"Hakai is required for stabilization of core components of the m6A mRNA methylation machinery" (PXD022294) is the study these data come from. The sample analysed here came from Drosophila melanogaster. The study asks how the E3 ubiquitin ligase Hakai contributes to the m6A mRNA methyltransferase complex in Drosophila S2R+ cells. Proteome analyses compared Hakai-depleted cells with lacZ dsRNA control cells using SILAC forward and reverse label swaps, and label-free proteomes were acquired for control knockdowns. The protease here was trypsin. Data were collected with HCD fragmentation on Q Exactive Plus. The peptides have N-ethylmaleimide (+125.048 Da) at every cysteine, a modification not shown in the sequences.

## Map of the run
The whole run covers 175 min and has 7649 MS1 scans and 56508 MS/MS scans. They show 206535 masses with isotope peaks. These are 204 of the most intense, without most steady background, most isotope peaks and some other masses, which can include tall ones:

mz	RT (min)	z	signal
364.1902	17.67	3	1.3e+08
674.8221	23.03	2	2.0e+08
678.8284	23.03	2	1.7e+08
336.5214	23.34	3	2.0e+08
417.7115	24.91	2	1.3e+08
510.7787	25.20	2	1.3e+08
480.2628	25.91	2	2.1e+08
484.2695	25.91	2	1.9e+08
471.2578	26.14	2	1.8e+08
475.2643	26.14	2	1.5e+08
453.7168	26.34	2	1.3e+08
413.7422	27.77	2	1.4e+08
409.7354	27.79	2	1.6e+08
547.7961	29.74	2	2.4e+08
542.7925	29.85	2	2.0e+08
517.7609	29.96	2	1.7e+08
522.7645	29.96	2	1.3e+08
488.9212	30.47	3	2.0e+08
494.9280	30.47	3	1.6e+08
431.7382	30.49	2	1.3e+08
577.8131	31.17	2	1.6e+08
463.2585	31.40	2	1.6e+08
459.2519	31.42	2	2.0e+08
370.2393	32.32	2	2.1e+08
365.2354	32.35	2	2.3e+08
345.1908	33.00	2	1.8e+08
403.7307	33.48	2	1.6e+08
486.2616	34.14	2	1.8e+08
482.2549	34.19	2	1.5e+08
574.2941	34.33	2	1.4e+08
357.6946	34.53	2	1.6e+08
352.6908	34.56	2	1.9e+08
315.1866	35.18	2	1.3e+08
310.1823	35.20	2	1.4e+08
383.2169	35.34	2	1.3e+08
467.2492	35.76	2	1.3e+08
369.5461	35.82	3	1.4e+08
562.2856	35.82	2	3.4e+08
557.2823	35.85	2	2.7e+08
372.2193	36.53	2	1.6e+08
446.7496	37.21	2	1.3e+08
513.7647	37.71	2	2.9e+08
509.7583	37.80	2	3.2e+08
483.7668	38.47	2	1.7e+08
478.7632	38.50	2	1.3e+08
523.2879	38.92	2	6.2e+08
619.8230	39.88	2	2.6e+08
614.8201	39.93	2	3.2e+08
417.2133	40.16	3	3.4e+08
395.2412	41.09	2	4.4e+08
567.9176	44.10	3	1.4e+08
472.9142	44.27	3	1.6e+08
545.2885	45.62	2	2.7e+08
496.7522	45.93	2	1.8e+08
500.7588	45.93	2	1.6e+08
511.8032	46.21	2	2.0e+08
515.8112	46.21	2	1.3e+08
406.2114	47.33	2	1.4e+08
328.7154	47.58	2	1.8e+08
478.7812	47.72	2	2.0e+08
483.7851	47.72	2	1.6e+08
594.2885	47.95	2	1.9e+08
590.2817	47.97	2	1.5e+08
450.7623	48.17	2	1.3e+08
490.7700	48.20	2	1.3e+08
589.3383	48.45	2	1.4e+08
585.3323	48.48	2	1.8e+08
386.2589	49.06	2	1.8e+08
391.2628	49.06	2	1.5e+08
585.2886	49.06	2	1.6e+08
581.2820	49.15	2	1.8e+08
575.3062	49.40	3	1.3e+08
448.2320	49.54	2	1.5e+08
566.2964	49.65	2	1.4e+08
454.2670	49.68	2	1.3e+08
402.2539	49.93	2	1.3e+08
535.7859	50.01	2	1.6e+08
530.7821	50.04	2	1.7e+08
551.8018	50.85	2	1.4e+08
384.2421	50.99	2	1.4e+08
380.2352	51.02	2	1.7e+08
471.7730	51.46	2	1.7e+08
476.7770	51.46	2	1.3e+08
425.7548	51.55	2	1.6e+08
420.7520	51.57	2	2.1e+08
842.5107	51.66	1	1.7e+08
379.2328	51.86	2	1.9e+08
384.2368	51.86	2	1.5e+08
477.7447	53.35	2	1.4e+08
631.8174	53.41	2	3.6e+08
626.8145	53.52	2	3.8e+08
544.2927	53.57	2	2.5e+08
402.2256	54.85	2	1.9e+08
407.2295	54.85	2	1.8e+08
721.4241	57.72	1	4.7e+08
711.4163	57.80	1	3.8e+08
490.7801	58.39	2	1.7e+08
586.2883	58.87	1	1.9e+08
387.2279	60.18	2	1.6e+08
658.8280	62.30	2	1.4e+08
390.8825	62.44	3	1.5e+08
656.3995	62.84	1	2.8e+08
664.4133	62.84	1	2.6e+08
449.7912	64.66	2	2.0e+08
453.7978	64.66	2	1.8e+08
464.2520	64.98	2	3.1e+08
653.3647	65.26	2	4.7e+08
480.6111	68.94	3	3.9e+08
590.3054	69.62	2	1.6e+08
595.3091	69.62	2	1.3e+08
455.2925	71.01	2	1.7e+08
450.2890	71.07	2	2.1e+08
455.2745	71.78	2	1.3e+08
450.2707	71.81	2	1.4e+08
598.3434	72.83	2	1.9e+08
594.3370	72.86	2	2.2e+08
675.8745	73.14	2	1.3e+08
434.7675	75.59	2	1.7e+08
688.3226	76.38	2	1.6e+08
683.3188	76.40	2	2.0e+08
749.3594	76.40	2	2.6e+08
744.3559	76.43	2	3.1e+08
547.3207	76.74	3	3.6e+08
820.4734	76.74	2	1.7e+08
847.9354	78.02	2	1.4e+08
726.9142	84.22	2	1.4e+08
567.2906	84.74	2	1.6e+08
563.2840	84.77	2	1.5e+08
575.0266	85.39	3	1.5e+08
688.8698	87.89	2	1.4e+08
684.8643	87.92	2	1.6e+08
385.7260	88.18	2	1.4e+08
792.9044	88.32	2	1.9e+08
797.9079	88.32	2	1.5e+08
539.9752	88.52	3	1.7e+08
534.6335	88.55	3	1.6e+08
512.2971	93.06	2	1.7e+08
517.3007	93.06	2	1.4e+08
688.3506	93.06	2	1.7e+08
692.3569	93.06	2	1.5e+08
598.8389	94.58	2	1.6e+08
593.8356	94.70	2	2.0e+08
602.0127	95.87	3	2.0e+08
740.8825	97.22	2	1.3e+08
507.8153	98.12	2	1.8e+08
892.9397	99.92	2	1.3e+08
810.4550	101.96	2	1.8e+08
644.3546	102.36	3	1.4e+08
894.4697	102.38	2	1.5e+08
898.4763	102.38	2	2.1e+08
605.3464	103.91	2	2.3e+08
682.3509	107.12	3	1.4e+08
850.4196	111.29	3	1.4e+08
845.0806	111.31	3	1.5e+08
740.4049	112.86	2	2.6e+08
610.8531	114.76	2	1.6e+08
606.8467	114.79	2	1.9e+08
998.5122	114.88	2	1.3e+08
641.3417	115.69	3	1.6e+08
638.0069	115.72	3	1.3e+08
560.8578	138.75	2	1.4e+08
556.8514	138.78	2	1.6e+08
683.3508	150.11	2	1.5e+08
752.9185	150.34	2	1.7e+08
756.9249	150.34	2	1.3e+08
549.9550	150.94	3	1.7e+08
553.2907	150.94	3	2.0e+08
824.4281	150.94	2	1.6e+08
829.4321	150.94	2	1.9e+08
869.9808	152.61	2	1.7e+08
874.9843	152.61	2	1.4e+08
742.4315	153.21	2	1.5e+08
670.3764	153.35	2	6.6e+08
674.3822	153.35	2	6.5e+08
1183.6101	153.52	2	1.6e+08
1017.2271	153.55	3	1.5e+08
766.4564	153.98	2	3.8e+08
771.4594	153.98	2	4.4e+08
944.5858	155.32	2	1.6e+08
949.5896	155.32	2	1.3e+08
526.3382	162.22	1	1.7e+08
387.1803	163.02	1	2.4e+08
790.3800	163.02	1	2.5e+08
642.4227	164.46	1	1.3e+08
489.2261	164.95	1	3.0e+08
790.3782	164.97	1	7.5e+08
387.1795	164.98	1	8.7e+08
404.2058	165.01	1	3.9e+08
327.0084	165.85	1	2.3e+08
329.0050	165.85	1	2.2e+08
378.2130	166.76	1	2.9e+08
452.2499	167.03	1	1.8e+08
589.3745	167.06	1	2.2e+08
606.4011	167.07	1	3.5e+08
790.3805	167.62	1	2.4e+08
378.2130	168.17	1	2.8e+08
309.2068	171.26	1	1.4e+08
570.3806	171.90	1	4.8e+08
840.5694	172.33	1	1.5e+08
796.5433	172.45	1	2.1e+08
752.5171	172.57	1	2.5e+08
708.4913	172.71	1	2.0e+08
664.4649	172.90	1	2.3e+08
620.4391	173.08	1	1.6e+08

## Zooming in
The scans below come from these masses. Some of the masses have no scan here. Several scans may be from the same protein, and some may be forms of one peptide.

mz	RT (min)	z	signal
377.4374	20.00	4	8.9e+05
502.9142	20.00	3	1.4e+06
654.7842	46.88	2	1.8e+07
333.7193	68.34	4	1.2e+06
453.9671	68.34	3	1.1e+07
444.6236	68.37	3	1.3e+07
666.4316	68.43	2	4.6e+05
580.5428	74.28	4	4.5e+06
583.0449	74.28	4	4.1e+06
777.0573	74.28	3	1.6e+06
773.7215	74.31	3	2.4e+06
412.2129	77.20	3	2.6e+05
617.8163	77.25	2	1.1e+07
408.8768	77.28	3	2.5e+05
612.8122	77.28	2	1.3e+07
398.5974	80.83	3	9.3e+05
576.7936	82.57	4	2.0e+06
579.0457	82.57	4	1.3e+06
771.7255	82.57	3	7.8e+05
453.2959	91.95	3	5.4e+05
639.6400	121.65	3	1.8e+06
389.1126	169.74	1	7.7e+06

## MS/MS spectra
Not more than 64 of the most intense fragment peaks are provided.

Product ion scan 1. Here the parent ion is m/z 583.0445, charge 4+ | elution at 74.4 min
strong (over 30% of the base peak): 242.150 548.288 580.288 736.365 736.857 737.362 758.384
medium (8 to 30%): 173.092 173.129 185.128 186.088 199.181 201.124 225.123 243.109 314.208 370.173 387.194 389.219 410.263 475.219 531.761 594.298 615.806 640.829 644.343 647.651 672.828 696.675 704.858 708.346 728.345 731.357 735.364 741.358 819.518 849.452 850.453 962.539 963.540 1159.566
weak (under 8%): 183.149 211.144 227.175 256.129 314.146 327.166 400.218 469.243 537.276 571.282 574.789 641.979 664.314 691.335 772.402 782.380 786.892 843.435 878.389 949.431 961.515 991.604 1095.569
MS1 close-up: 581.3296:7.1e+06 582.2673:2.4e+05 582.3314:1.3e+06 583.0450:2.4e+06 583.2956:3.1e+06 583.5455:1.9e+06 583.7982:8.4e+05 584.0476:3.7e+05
Likeliest peptide: LQFPSANVGANAPLAM[+15.9949]HGHSQR[+10.0083]
Estimated probability: 99%
Assignments: internal PL-CO (183.149), y1 (185.128), internal AN (186.088), internal PL (211.144), b2-NH3 (225.123), b2 (242.150), internal GAN (243.109), internal PSA (256.129), internal GANA (314.146), internal PSAN (370.173), y10+++ (387.194), b3 (389.219), y3 (400.218), b4-NH3 (469.243), y8++ (475.219), y9++ (531.761), y4 (537.276), y10-CH4SO++ (548.288), y10-H2O++ (571.282), y10++ (580.288), y5 (594.298), y11++ (615.806), y12-CH4SO++ (640.829), b6 (644.343), y19+++ (647.651), y12-NH3++ (664.314), y12++ (672.828), y20+++ (696.675), y14-CH4SO++ (704.858), y13++ (708.346), y14-NH3++ (728.345), y6 (731.357), y14++ (736.857), y14++ isotope (737.362), b7-NH3 (741.358), b7 (758.384), y7 (878.389), y8 (949.431), y10-CH4SO (1095.569), y10 (1159.566)

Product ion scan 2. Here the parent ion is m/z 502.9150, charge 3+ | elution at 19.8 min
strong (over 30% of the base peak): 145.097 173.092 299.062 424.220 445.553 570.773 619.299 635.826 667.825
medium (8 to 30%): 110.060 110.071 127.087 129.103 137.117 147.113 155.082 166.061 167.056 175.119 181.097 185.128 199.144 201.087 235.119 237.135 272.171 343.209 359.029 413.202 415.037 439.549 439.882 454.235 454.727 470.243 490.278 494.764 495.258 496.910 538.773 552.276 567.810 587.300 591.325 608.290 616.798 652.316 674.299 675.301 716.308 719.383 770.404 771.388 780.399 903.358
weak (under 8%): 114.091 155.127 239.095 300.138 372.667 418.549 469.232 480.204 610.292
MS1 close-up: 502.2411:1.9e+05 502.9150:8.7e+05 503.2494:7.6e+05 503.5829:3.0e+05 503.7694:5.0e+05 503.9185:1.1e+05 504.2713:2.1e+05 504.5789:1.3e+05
Likeliest peptide: ATPPHHM[+15.9949]QTFAPR
Estimated probability: 99%
Assignments: H immonium (110.071), a2 (145.097), b2-H2O (155.082), b2 (173.092), y1 (175.119), y2 (272.171), y3 (343.209), y10+++ (413.202), y11+++ (445.553), internal PPHH (469.232), y4 (490.278), p-H2O+++ (496.910), y9-CH4SO++ (538.773), y9++ (570.773), y10-CH4SO++ (587.300), y5 (591.325), y10-H2O++ (610.292), y10++ (619.299), y11-CH4SO++ (635.826), y11++ (667.825), y6 (719.383)

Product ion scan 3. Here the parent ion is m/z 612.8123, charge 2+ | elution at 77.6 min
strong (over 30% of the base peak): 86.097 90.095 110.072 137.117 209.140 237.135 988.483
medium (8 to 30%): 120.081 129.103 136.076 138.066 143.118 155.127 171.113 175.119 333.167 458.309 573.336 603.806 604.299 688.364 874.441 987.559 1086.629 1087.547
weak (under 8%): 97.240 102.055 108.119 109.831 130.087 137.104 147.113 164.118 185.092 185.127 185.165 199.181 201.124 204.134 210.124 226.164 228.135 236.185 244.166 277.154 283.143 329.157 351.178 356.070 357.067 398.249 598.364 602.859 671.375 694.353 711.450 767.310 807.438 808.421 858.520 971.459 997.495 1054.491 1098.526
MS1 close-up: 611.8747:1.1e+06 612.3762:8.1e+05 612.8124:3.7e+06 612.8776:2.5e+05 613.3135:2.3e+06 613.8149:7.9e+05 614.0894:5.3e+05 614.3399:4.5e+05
Likeliest peptide: HVNWDDVLAR
Estimated probability: 99%
Assignments: L/I immonium (86.097), H immonium (110.072), y1 (175.119), internal LA (185.127), a2 (209.140), b2 (237.135), b3-H2O (333.167), b3 (351.178), y4 (458.309), y5 (573.336), p-H2O++ (603.806), p-NH3++ (604.299), y6 (688.364), b6 (767.310), y7 (874.441), y8-NH3 (971.459), y8 (988.483), y9 (1087.547)

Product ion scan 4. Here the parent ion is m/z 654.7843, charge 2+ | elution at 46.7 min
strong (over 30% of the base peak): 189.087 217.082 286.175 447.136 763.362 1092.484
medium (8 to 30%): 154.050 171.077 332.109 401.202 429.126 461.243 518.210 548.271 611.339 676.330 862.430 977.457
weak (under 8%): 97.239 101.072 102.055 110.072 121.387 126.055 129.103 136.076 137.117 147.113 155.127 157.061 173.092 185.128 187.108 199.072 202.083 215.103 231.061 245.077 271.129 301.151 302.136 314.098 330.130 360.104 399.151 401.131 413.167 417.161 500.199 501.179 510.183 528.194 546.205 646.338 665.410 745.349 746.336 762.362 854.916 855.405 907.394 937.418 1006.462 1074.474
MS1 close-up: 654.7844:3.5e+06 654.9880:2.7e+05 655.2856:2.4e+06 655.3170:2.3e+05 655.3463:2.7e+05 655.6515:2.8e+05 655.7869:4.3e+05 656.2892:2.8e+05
Likeliest peptide: SEDDVSQFDTR[+10.0083]
Estimated probability: 99%
Assignments: Q immonium (101.072), E immonium (102.055), y1 (185.128), internal VS (187.108), a2 (189.087), b2-H2O (199.072), internal DV (215.103), b2 (217.082), internal DD (231.061), internal ED (245.077), y2 (286.175), internal DVS (302.136), b3-H2O (314.098), internal DDV (330.130), b3 (332.109), internal EDD (360.104), y3 (401.202), internal DDVS (417.161), b4-H2O (429.126), b4 (447.136), a5 (518.210), b5-H2O (528.194), b5 (546.205), y4 (548.271), y5 (676.330), y6-H2O (745.349), y6-NH3 (746.336), y6 (763.362), y7 (862.430), y8 (977.457), y9-H2O (1074.474), y9 (1092.484)

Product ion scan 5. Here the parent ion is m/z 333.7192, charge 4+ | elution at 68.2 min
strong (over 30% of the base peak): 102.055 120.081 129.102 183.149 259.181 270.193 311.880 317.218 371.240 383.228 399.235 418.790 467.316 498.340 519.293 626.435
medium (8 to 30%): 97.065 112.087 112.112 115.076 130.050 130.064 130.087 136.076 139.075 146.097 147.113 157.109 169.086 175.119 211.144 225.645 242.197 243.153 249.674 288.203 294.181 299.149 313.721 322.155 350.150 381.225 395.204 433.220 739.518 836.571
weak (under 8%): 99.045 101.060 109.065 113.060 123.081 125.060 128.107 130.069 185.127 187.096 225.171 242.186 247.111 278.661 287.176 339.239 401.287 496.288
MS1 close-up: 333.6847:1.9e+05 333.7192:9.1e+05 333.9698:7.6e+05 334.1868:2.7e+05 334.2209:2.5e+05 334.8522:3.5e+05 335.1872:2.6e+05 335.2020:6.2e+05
Likeliest peptide: RLEPPIKPLLR
Estimated probability: 99%
Assignments: E immonium (102.055), R-NH3 immonium (112.087), y1-H2O (157.109), y1 (175.119), internal PI-CO (183.149), internal PI (211.144), internal IK (242.186), a2 (242.197), y4++ (249.674), b2 (270.193), y2 (288.203), y8+++ (311.880), y5++ (313.721), internal PIK (339.239), a3 (371.240), b3-H2O (381.225), b3 (399.235), y3 (401.287), y7++ (418.790), y8++ (467.316), b4 (496.288), y4 (498.340), y5 (626.435), y6 (739.518), y7 (836.571)

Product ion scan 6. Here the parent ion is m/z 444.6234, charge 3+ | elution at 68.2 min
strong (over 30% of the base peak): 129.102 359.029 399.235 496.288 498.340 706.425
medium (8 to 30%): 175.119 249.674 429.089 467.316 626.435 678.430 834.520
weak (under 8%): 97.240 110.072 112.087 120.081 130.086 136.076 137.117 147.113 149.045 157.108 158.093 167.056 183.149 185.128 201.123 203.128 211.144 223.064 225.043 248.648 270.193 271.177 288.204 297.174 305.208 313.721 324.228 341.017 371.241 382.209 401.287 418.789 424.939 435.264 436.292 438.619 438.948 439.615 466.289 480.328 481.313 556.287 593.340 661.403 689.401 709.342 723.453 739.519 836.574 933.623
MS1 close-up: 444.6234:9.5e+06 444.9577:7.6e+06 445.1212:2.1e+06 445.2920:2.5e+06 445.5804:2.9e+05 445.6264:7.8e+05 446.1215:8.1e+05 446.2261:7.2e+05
The same neutral mass as scan 5, at another charge and at about the same time. Shared peaks include scan 5's y4, y4++, y5, y5++, y6, y7, y7++ and y8++.
Likeliest peptide: RLEPPIKPLLR
Estimated probability: 99%
Assignments: R-NH3 immonium (112.087), y1-H2O (157.108), y1-NH3 (158.093), y1 (175.119), internal PI-CO (183.149), internal PI (211.144), b4++ (248.648), y4++ (249.674), b2 (270.193), y2-NH3 (271.177), y2 (288.204), b5++ (297.174), y5-NH3++ (305.208), y5++ (313.721), internal PLL (324.228), a3 (371.241), b3-NH3 (382.209), b3 (399.235), y3 (401.287), y7++ (418.789), internal PPIK (436.292), p-H2O+++ (438.619), p-NH3+++ (438.948), b8++ (466.289), y8++ (467.316), y4-H2O (480.328), y4-NH3 (481.313), b4 (496.288), y4 (498.340), b5 (593.340), y5 (626.435), a6 (678.430), b6-NH3 (689.401), b6 (706.425), y6 (739.519), b7 (834.520), y7 (836.574), y8 (933.623)

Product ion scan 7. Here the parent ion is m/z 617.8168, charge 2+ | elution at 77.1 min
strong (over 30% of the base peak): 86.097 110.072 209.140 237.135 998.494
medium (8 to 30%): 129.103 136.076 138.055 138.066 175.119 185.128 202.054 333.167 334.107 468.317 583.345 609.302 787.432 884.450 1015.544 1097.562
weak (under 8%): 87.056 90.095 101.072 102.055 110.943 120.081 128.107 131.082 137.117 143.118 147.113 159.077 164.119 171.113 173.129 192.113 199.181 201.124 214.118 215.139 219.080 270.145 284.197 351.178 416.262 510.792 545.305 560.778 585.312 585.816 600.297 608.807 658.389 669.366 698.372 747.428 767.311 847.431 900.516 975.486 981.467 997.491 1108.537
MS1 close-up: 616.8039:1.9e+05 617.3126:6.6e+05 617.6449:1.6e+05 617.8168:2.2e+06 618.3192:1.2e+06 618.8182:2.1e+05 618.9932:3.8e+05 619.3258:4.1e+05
Against scan 3, the neutral mass is about 10.01 Da heavier. Shared peaks include that scan's b2, b3 and b6. Moved by the same mass: that scan's y1 to 185.128, y4 to 468.317, y5 to 583.345, y6 to 698.372, y7 to 884.450.
Likeliest peptide: HVNWDDVLAR[+10.0083]
Estimated probability: 99%
Assignments: L/I immonium (86.097), N immonium (87.056), H immonium (110.072), y1 (185.128), a2 (209.140), internal VN (214.118), b2 (237.135), internal VLA (284.197), b3-H2O (333.167), b3 (351.178), y4 (468.317), y5 (583.345), p-H2O++ (608.807), p-NH3++ (609.302), y6 (698.372), b6 (767.311), y7 (884.450), y8-NH3 (981.467), y8 (998.494), y9 (1097.562)

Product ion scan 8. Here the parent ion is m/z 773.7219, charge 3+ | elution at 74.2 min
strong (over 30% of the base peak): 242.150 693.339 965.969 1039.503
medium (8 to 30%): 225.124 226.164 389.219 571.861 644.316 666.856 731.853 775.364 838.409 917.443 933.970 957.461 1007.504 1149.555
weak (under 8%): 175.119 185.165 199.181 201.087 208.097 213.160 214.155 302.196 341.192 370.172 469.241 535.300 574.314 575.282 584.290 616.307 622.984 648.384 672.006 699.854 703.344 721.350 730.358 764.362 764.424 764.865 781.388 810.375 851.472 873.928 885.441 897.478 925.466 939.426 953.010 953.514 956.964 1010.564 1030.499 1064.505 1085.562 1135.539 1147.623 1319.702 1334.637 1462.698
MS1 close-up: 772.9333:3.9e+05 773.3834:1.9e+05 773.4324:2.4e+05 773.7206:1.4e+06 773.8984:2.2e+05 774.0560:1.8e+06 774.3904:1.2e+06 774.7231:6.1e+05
Relative to scan 1, the neutral mass is about 10.01 Da lighter. Recurring here: scan 1's b2 and b3. Shifted by that mass: that scan's y1 to 175.119, y5 to 584.290, y6 to 721.350, y8 to 939.426, y10 to 1149.555.
Likeliest peptide: LQFPSANVGANAPLAM[+15.9949]HGHSQR
Estimated probability: 99%
Assignments: y1 (175.119), a2 (214.155), b2-NH3 (225.124), b2 (242.150), internal PSAN (370.172), b3 (389.219), b4-NH3 (469.241), y10++ (575.282), y5 (584.290), y19+++ (644.316), y20+++ (693.339), y14-CH4SO++ (699.854), y13++ (703.344), y6 (721.350), y14++ (731.853), y15++ (781.388), y16++ (838.409), y17++ (873.928), y18-CH4SO++ (885.441), y18++ (917.443), y19-CH4SO++ (933.970), y8 (939.426), b19-NH3++ (956.964), y19-NH3++ (957.461), y19++ (965.969), y20-CH4SO++ (1007.504), y20-H2O++ (1030.499), y20++ (1039.503), b21-NH3++ (1064.505), y10-CH4SO (1085.562), y10 (1149.555), y12 (1334.637), y14 (1462.698)

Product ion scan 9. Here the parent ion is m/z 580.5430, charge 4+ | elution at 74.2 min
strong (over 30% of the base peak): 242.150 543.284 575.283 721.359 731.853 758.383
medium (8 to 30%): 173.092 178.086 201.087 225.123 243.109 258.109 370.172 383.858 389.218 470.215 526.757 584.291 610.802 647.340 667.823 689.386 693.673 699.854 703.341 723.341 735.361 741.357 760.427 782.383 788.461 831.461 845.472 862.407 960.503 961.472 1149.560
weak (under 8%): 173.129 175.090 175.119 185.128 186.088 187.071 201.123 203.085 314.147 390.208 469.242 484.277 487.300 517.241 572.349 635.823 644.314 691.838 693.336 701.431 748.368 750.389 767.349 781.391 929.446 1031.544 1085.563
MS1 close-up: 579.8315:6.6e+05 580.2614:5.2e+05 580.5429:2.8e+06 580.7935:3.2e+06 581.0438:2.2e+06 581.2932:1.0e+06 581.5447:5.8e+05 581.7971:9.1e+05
Same neutral mass as scan 8, in a different charge state and at about the same time. Shared peaks include that scan's y5, y10, y10++, y13++, y14++, y15++, y19+++ and y20+++.
Likeliest peptide: LQFPSANVGANAPLAM[+15.9949]HGHSQR
Estimated probability: 99%
Assignments: y1 (175.119), internal LA (185.128), internal AN (186.088), b2-NH3 (225.123), b2 (242.150), internal GAN (243.109), internal GANA (314.147), internal PSAN (370.172), y10+++ (383.858), b3 (389.218), y3 (390.208), b4-NH3 (469.242), y8++ (470.215), y9++ (526.757), y10-CH4SO++ (543.284), y10++ (575.283), y5 (584.291), y11++ (610.802), y12-CH4SO++ (635.823), y19+++ (644.314), y12++ (667.823), y20+++ (693.336), y20+++ isotope (693.673), y14-CH4SO++ (699.854), y13++ (703.341), y14-NH3++ (723.341), y14++ (731.853), b7-NH3 (741.357), b7 (758.383), y15++ (781.391), y10-CH4SO (1085.563), y10 (1149.560)

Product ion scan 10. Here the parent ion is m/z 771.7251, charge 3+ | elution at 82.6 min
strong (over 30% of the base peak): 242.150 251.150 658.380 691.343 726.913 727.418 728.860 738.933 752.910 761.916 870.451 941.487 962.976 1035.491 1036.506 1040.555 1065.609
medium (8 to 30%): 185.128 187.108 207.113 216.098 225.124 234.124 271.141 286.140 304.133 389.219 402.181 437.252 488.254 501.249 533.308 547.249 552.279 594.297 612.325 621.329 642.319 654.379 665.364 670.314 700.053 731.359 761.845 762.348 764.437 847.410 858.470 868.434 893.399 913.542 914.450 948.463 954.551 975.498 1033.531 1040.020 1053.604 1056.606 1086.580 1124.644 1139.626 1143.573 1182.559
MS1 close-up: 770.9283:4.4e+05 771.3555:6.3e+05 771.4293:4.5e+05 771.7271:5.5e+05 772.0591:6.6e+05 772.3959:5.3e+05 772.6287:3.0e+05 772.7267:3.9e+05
Against scan 1, the neutral mass is about 16.00 Da lighter. Recurring here: scan 1's b2, b3, y1, y5 and y6. Shifted by that mass, divided by the ion's charge: that scan's y10 to 1143.573, y14++ to 728.860, y19+++ to 642.319.
Likeliest peptide: LQFPSANVGANAPLAMHGHSQR[+10.0083]
Estimated probability: 90%
Assignments: y1 (185.128), b2-NH3 (225.124), b2 (242.150), internal NVG (271.141), b3 (389.219), y5 (594.297), y19+++ (642.319), y13-H2O++ (691.343), y14++ (728.860), y6 (731.359), y18++ (914.450), b19-H2O++ (948.463), y19++ (962.976), y20++ (1036.506), y10 (1143.573)

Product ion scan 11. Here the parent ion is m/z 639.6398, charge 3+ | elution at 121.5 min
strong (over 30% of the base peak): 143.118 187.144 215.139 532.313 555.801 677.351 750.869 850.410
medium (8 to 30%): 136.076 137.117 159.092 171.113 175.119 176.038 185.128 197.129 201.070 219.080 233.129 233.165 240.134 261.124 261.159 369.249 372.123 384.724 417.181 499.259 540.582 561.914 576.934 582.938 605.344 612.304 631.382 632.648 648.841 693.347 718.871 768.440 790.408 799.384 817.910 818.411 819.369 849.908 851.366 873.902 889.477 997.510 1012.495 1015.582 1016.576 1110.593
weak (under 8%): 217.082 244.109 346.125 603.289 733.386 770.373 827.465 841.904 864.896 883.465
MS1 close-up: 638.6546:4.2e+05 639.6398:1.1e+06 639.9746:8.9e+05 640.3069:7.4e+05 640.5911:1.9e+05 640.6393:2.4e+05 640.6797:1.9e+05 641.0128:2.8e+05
Likeliest peptide: unknown

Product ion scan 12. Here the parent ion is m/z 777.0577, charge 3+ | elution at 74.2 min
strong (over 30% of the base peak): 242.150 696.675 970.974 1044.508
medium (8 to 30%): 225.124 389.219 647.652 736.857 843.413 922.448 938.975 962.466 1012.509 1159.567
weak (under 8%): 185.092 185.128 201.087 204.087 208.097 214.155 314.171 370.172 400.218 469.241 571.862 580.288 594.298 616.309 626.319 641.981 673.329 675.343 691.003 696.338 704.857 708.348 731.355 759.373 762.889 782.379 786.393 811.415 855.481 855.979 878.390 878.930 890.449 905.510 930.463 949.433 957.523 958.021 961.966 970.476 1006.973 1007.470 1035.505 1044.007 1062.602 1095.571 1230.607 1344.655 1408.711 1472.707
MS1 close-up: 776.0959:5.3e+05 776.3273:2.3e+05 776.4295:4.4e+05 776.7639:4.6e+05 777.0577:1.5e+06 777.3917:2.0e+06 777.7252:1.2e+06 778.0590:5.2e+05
The same neutral mass as scan 1, at another charge and at about the same time. Shared peaks include that scan's y7, y8, y10, y10++, y13++, y14++, y19+++ and y20+++.
Likeliest peptide: LQFPSANVGANAPLAM[+15.9949]HGHSQR[+10.0083]
Estimated probability: 99%
Assignments: internal PS (185.092), y1 (185.128), a2 (214.155), b2-NH3 (225.124), b2 (242.150), internal PSAN (370.172), b3 (389.219), y3 (400.218), b4-NH3 (469.241), y10++ (580.288), y5 (594.298), y19+++ (647.652), y20+++ (696.675), y14-CH4SO++ (704.857), y13++ (708.348), y6 (731.355), y14++ (736.857), y15++ (786.393), y16-CH4SO++ (811.415), y16++ (843.413), y7 (878.390), y17++ (878.930), y18-CH4SO++ (890.449), y18++ (922.448), y19-CH4SO++ (938.975), y8 (949.433), y19-H2O++ (961.966), y19-NH3++ (962.466), y19++ (970.974), y20-CH4SO++ (1012.509), y20-H2O++ (1035.505), y20++ (1044.508), y10-CH4SO (1095.571), y10 (1159.567), y11 (1230.607), y12 (1344.655), y14-CH4SO (1408.711), y14 (1472.707)

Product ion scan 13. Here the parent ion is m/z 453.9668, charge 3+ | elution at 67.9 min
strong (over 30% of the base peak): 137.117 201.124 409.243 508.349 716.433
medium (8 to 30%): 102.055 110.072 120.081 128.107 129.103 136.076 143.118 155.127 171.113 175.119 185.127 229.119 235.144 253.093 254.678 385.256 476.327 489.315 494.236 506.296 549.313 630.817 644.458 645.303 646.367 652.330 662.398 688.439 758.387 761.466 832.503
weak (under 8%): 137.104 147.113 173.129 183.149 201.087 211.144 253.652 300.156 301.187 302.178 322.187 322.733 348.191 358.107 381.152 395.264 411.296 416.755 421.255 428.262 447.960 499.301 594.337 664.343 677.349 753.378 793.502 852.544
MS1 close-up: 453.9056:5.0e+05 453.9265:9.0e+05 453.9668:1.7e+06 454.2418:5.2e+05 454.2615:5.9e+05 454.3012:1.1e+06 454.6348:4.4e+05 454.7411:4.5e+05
Likeliest peptide: R[+10.0083]LEPPIK[+8.0142]PLLR[+10.0083]
Estimated probability: 99%
Assignments: E immonium (102.055), y1 (185.127), b4++ (253.652), y4++ (254.678), b5++ (302.178), y5++ (322.733), b3 (409.243), y3 (411.296), p-H2O+++ (447.960), y8++ (476.327), b4 (506.296), y4 (508.349), y5 (644.458), a6 (688.439), b6 (716.433), b7 (852.544)

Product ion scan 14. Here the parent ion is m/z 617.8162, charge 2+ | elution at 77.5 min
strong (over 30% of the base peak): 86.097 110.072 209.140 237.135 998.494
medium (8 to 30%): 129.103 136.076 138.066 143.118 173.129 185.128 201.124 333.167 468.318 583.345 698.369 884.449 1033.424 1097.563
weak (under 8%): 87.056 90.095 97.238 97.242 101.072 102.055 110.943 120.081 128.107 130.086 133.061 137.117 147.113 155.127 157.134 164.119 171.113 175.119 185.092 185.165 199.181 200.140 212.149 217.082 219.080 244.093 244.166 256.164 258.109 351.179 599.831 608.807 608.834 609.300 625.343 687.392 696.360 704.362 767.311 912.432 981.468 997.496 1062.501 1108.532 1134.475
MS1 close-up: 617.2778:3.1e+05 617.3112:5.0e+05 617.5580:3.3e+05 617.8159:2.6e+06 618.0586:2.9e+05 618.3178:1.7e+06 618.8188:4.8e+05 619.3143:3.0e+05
Same precursor as scan 7 and at about the same time. Shared peaks include that scan's b6, y1, y4, y5, y6, y7, y8 and y9.
Likeliest peptide: HVNWDDVLAR[+10.0083]
Estimated probability: 99%
Assignments: L/I immonium (86.097), N immonium (87.056), H immonium (110.072), y1 (185.128), a2 (209.140), b2 (237.135), y2 (256.164), b3-H2O (333.167), b3 (351.179), y4 (468.318), y5 (583.345), p-H2O++ (608.807), p-NH3++ (609.300), y6 (698.369), b6 (767.311), y7 (884.449), y8-NH3 (981.468), y8 (998.494), y9 (1097.563)

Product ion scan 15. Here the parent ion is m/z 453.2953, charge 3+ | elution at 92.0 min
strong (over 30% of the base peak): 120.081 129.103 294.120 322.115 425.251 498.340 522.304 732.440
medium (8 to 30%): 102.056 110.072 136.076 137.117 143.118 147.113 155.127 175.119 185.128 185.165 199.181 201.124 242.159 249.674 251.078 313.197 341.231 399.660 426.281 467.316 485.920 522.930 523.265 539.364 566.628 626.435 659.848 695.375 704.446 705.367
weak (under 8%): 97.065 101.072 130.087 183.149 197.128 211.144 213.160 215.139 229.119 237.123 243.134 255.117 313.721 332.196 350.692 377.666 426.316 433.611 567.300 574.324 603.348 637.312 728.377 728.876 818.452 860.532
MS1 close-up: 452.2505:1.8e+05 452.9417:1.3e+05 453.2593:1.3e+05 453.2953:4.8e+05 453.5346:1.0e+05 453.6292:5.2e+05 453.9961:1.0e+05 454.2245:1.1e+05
Likeliest peptide: [+26.0157]-RLEPPIKPLLR
Estimated probability: 50%
Other possibilities: something unlisted (50%)
Assignments: E immonium (102.056), a1 (155.127), y1 (175.119), y4++ (249.674), y5++ (313.721), b3 (425.251), y8++ (467.316), y4 (498.340), b4 (522.304), y5 (626.435), a6 (704.446), b6 (732.440), b7 (860.532)

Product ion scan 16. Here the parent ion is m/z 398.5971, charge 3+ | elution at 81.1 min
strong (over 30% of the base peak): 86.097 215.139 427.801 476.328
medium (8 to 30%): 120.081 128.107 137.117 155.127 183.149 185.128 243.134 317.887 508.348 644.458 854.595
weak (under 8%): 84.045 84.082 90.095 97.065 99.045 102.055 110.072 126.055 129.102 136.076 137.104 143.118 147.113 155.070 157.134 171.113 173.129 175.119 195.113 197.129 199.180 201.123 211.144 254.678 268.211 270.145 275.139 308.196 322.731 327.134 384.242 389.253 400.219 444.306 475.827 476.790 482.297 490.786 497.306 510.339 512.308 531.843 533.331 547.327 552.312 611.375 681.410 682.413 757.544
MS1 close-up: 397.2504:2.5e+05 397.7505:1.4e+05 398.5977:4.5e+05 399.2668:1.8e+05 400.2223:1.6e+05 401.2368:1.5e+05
Against scan 13, this peptide measures about 166.11 Da lighter. The peaks in common include that scan's y1, y4, y4++, y5, y5++ and y8++. Shifted by that mass: scan 13's b3 to 243.134 (b2 here).
Likeliest peptide: LEPPIK[+8.0142]PLLR[+10.0083]
Estimated probability: 99%
Assignments: E-H2O immonium (84.045), L/I immonium (86.097), E immonium (102.055), internal PI-CO (183.149), y1 (185.128), internal PP (195.113), internal PI (211.144), a2 (215.139), b2 (243.134), y4++ (254.678), internal PPI (308.196), y8+++ (317.887), y5++ (322.731), y7++ (427.801), internal PPIK[+8.0142] (444.306), y8++ (476.328), y4 (508.348), y9-H2O++ (531.843), y5 (644.458), y6 (757.544), y7 (854.595)

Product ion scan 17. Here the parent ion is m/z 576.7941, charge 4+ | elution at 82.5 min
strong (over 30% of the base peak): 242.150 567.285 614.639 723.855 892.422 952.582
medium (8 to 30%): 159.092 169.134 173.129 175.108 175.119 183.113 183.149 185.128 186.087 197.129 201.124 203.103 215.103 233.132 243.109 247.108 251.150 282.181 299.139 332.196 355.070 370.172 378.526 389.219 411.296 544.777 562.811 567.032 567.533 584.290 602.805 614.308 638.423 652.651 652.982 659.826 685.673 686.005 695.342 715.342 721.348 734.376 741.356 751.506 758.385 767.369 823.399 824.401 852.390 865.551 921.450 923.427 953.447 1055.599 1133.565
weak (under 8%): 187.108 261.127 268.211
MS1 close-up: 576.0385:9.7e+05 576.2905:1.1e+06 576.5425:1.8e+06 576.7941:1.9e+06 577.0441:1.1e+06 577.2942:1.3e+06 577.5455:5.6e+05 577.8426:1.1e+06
Likeliest peptide: LQFPSANVGANAPLAMHGHSQR via the M+1 peak
Estimated probability: 99%
Assignments: y1 (175.119), b2 (242.150), internal GAN (243.109), internal APL (282.181), internal PSAN (370.172), y10+++ (378.526), b3 (389.219), y10++ (567.285), y5 (584.290), y11++ (602.805), y12++ (659.826), y13++ (695.342), y14-NH3++ (715.342), y6 (721.348), y14++ (723.855), b7-NH3 (741.356), b7 (758.385), y7 (852.390), y8 (923.427), y10 (1133.565)

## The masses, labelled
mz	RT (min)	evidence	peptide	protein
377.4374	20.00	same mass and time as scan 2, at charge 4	ATPPHHM[+15.9949]QTFAPR	S6k
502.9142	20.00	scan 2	ATPPHHM[+15.9949]QTFAPR	S6k
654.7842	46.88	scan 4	SEDDVSQFDTR[+10.0083]	S6k
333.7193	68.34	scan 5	RLEPPIKPLLR	S6k
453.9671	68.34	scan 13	R[+10.0083]LEPPIK[+8.0142]PLLR[+10.0083]	S6k
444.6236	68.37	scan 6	RLEPPIKPLLR	S6k
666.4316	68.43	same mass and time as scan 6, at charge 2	RLEPPIKPLLR	S6k
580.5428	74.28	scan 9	LQFPSANVGANAPLAM[+15.9949]HGHSQR	S6k
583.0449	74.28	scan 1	LQFPSANVGANAPLAM[+15.9949]HGHSQR[+10.0083]	S6k
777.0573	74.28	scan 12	LQFPSANVGANAPLAM[+15.9949]HGHSQR[+10.0083]	S6k
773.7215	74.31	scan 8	LQFPSANVGANAPLAM[+15.9949]HGHSQR	S6k
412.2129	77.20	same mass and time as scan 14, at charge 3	HVNWDDVLAR[+10.0083]	S6k
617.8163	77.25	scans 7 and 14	HVNWDDVLAR[+10.0083]	S6k
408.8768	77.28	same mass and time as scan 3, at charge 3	HVNWDDVLAR	S6k
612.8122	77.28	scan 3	HVNWDDVLAR	S6k
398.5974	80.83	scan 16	LEPPIK[+8.0142]PLLR[+10.0083]	S6k
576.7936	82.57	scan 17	LQFPSANVGANAPLAMHGHSQR via the M+1 peak	S6k
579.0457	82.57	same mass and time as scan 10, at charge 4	LQFPSANVGANAPLAMHGHSQR[+10.0083]	S6k
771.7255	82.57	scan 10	LQFPSANVGANAPLAMHGHSQR[+10.0083]	S6k
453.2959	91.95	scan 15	[+26.0157]-RLEPPIKPLLR (only a guess)	S6k, if the peptide is right
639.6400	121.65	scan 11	not assigned	-
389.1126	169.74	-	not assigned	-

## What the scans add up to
- Scans 1, 2, 3, 4, 5, 6, 7, 8, 9, 10, 12, 13, 14, 16 and 17: 6 peptides of Ribosomal protein S6 kinase (S6k, Q94533). These scans cover residues 340-371, 433-454 and 461-473 of its 490 residues. Scan 15 may belong here too.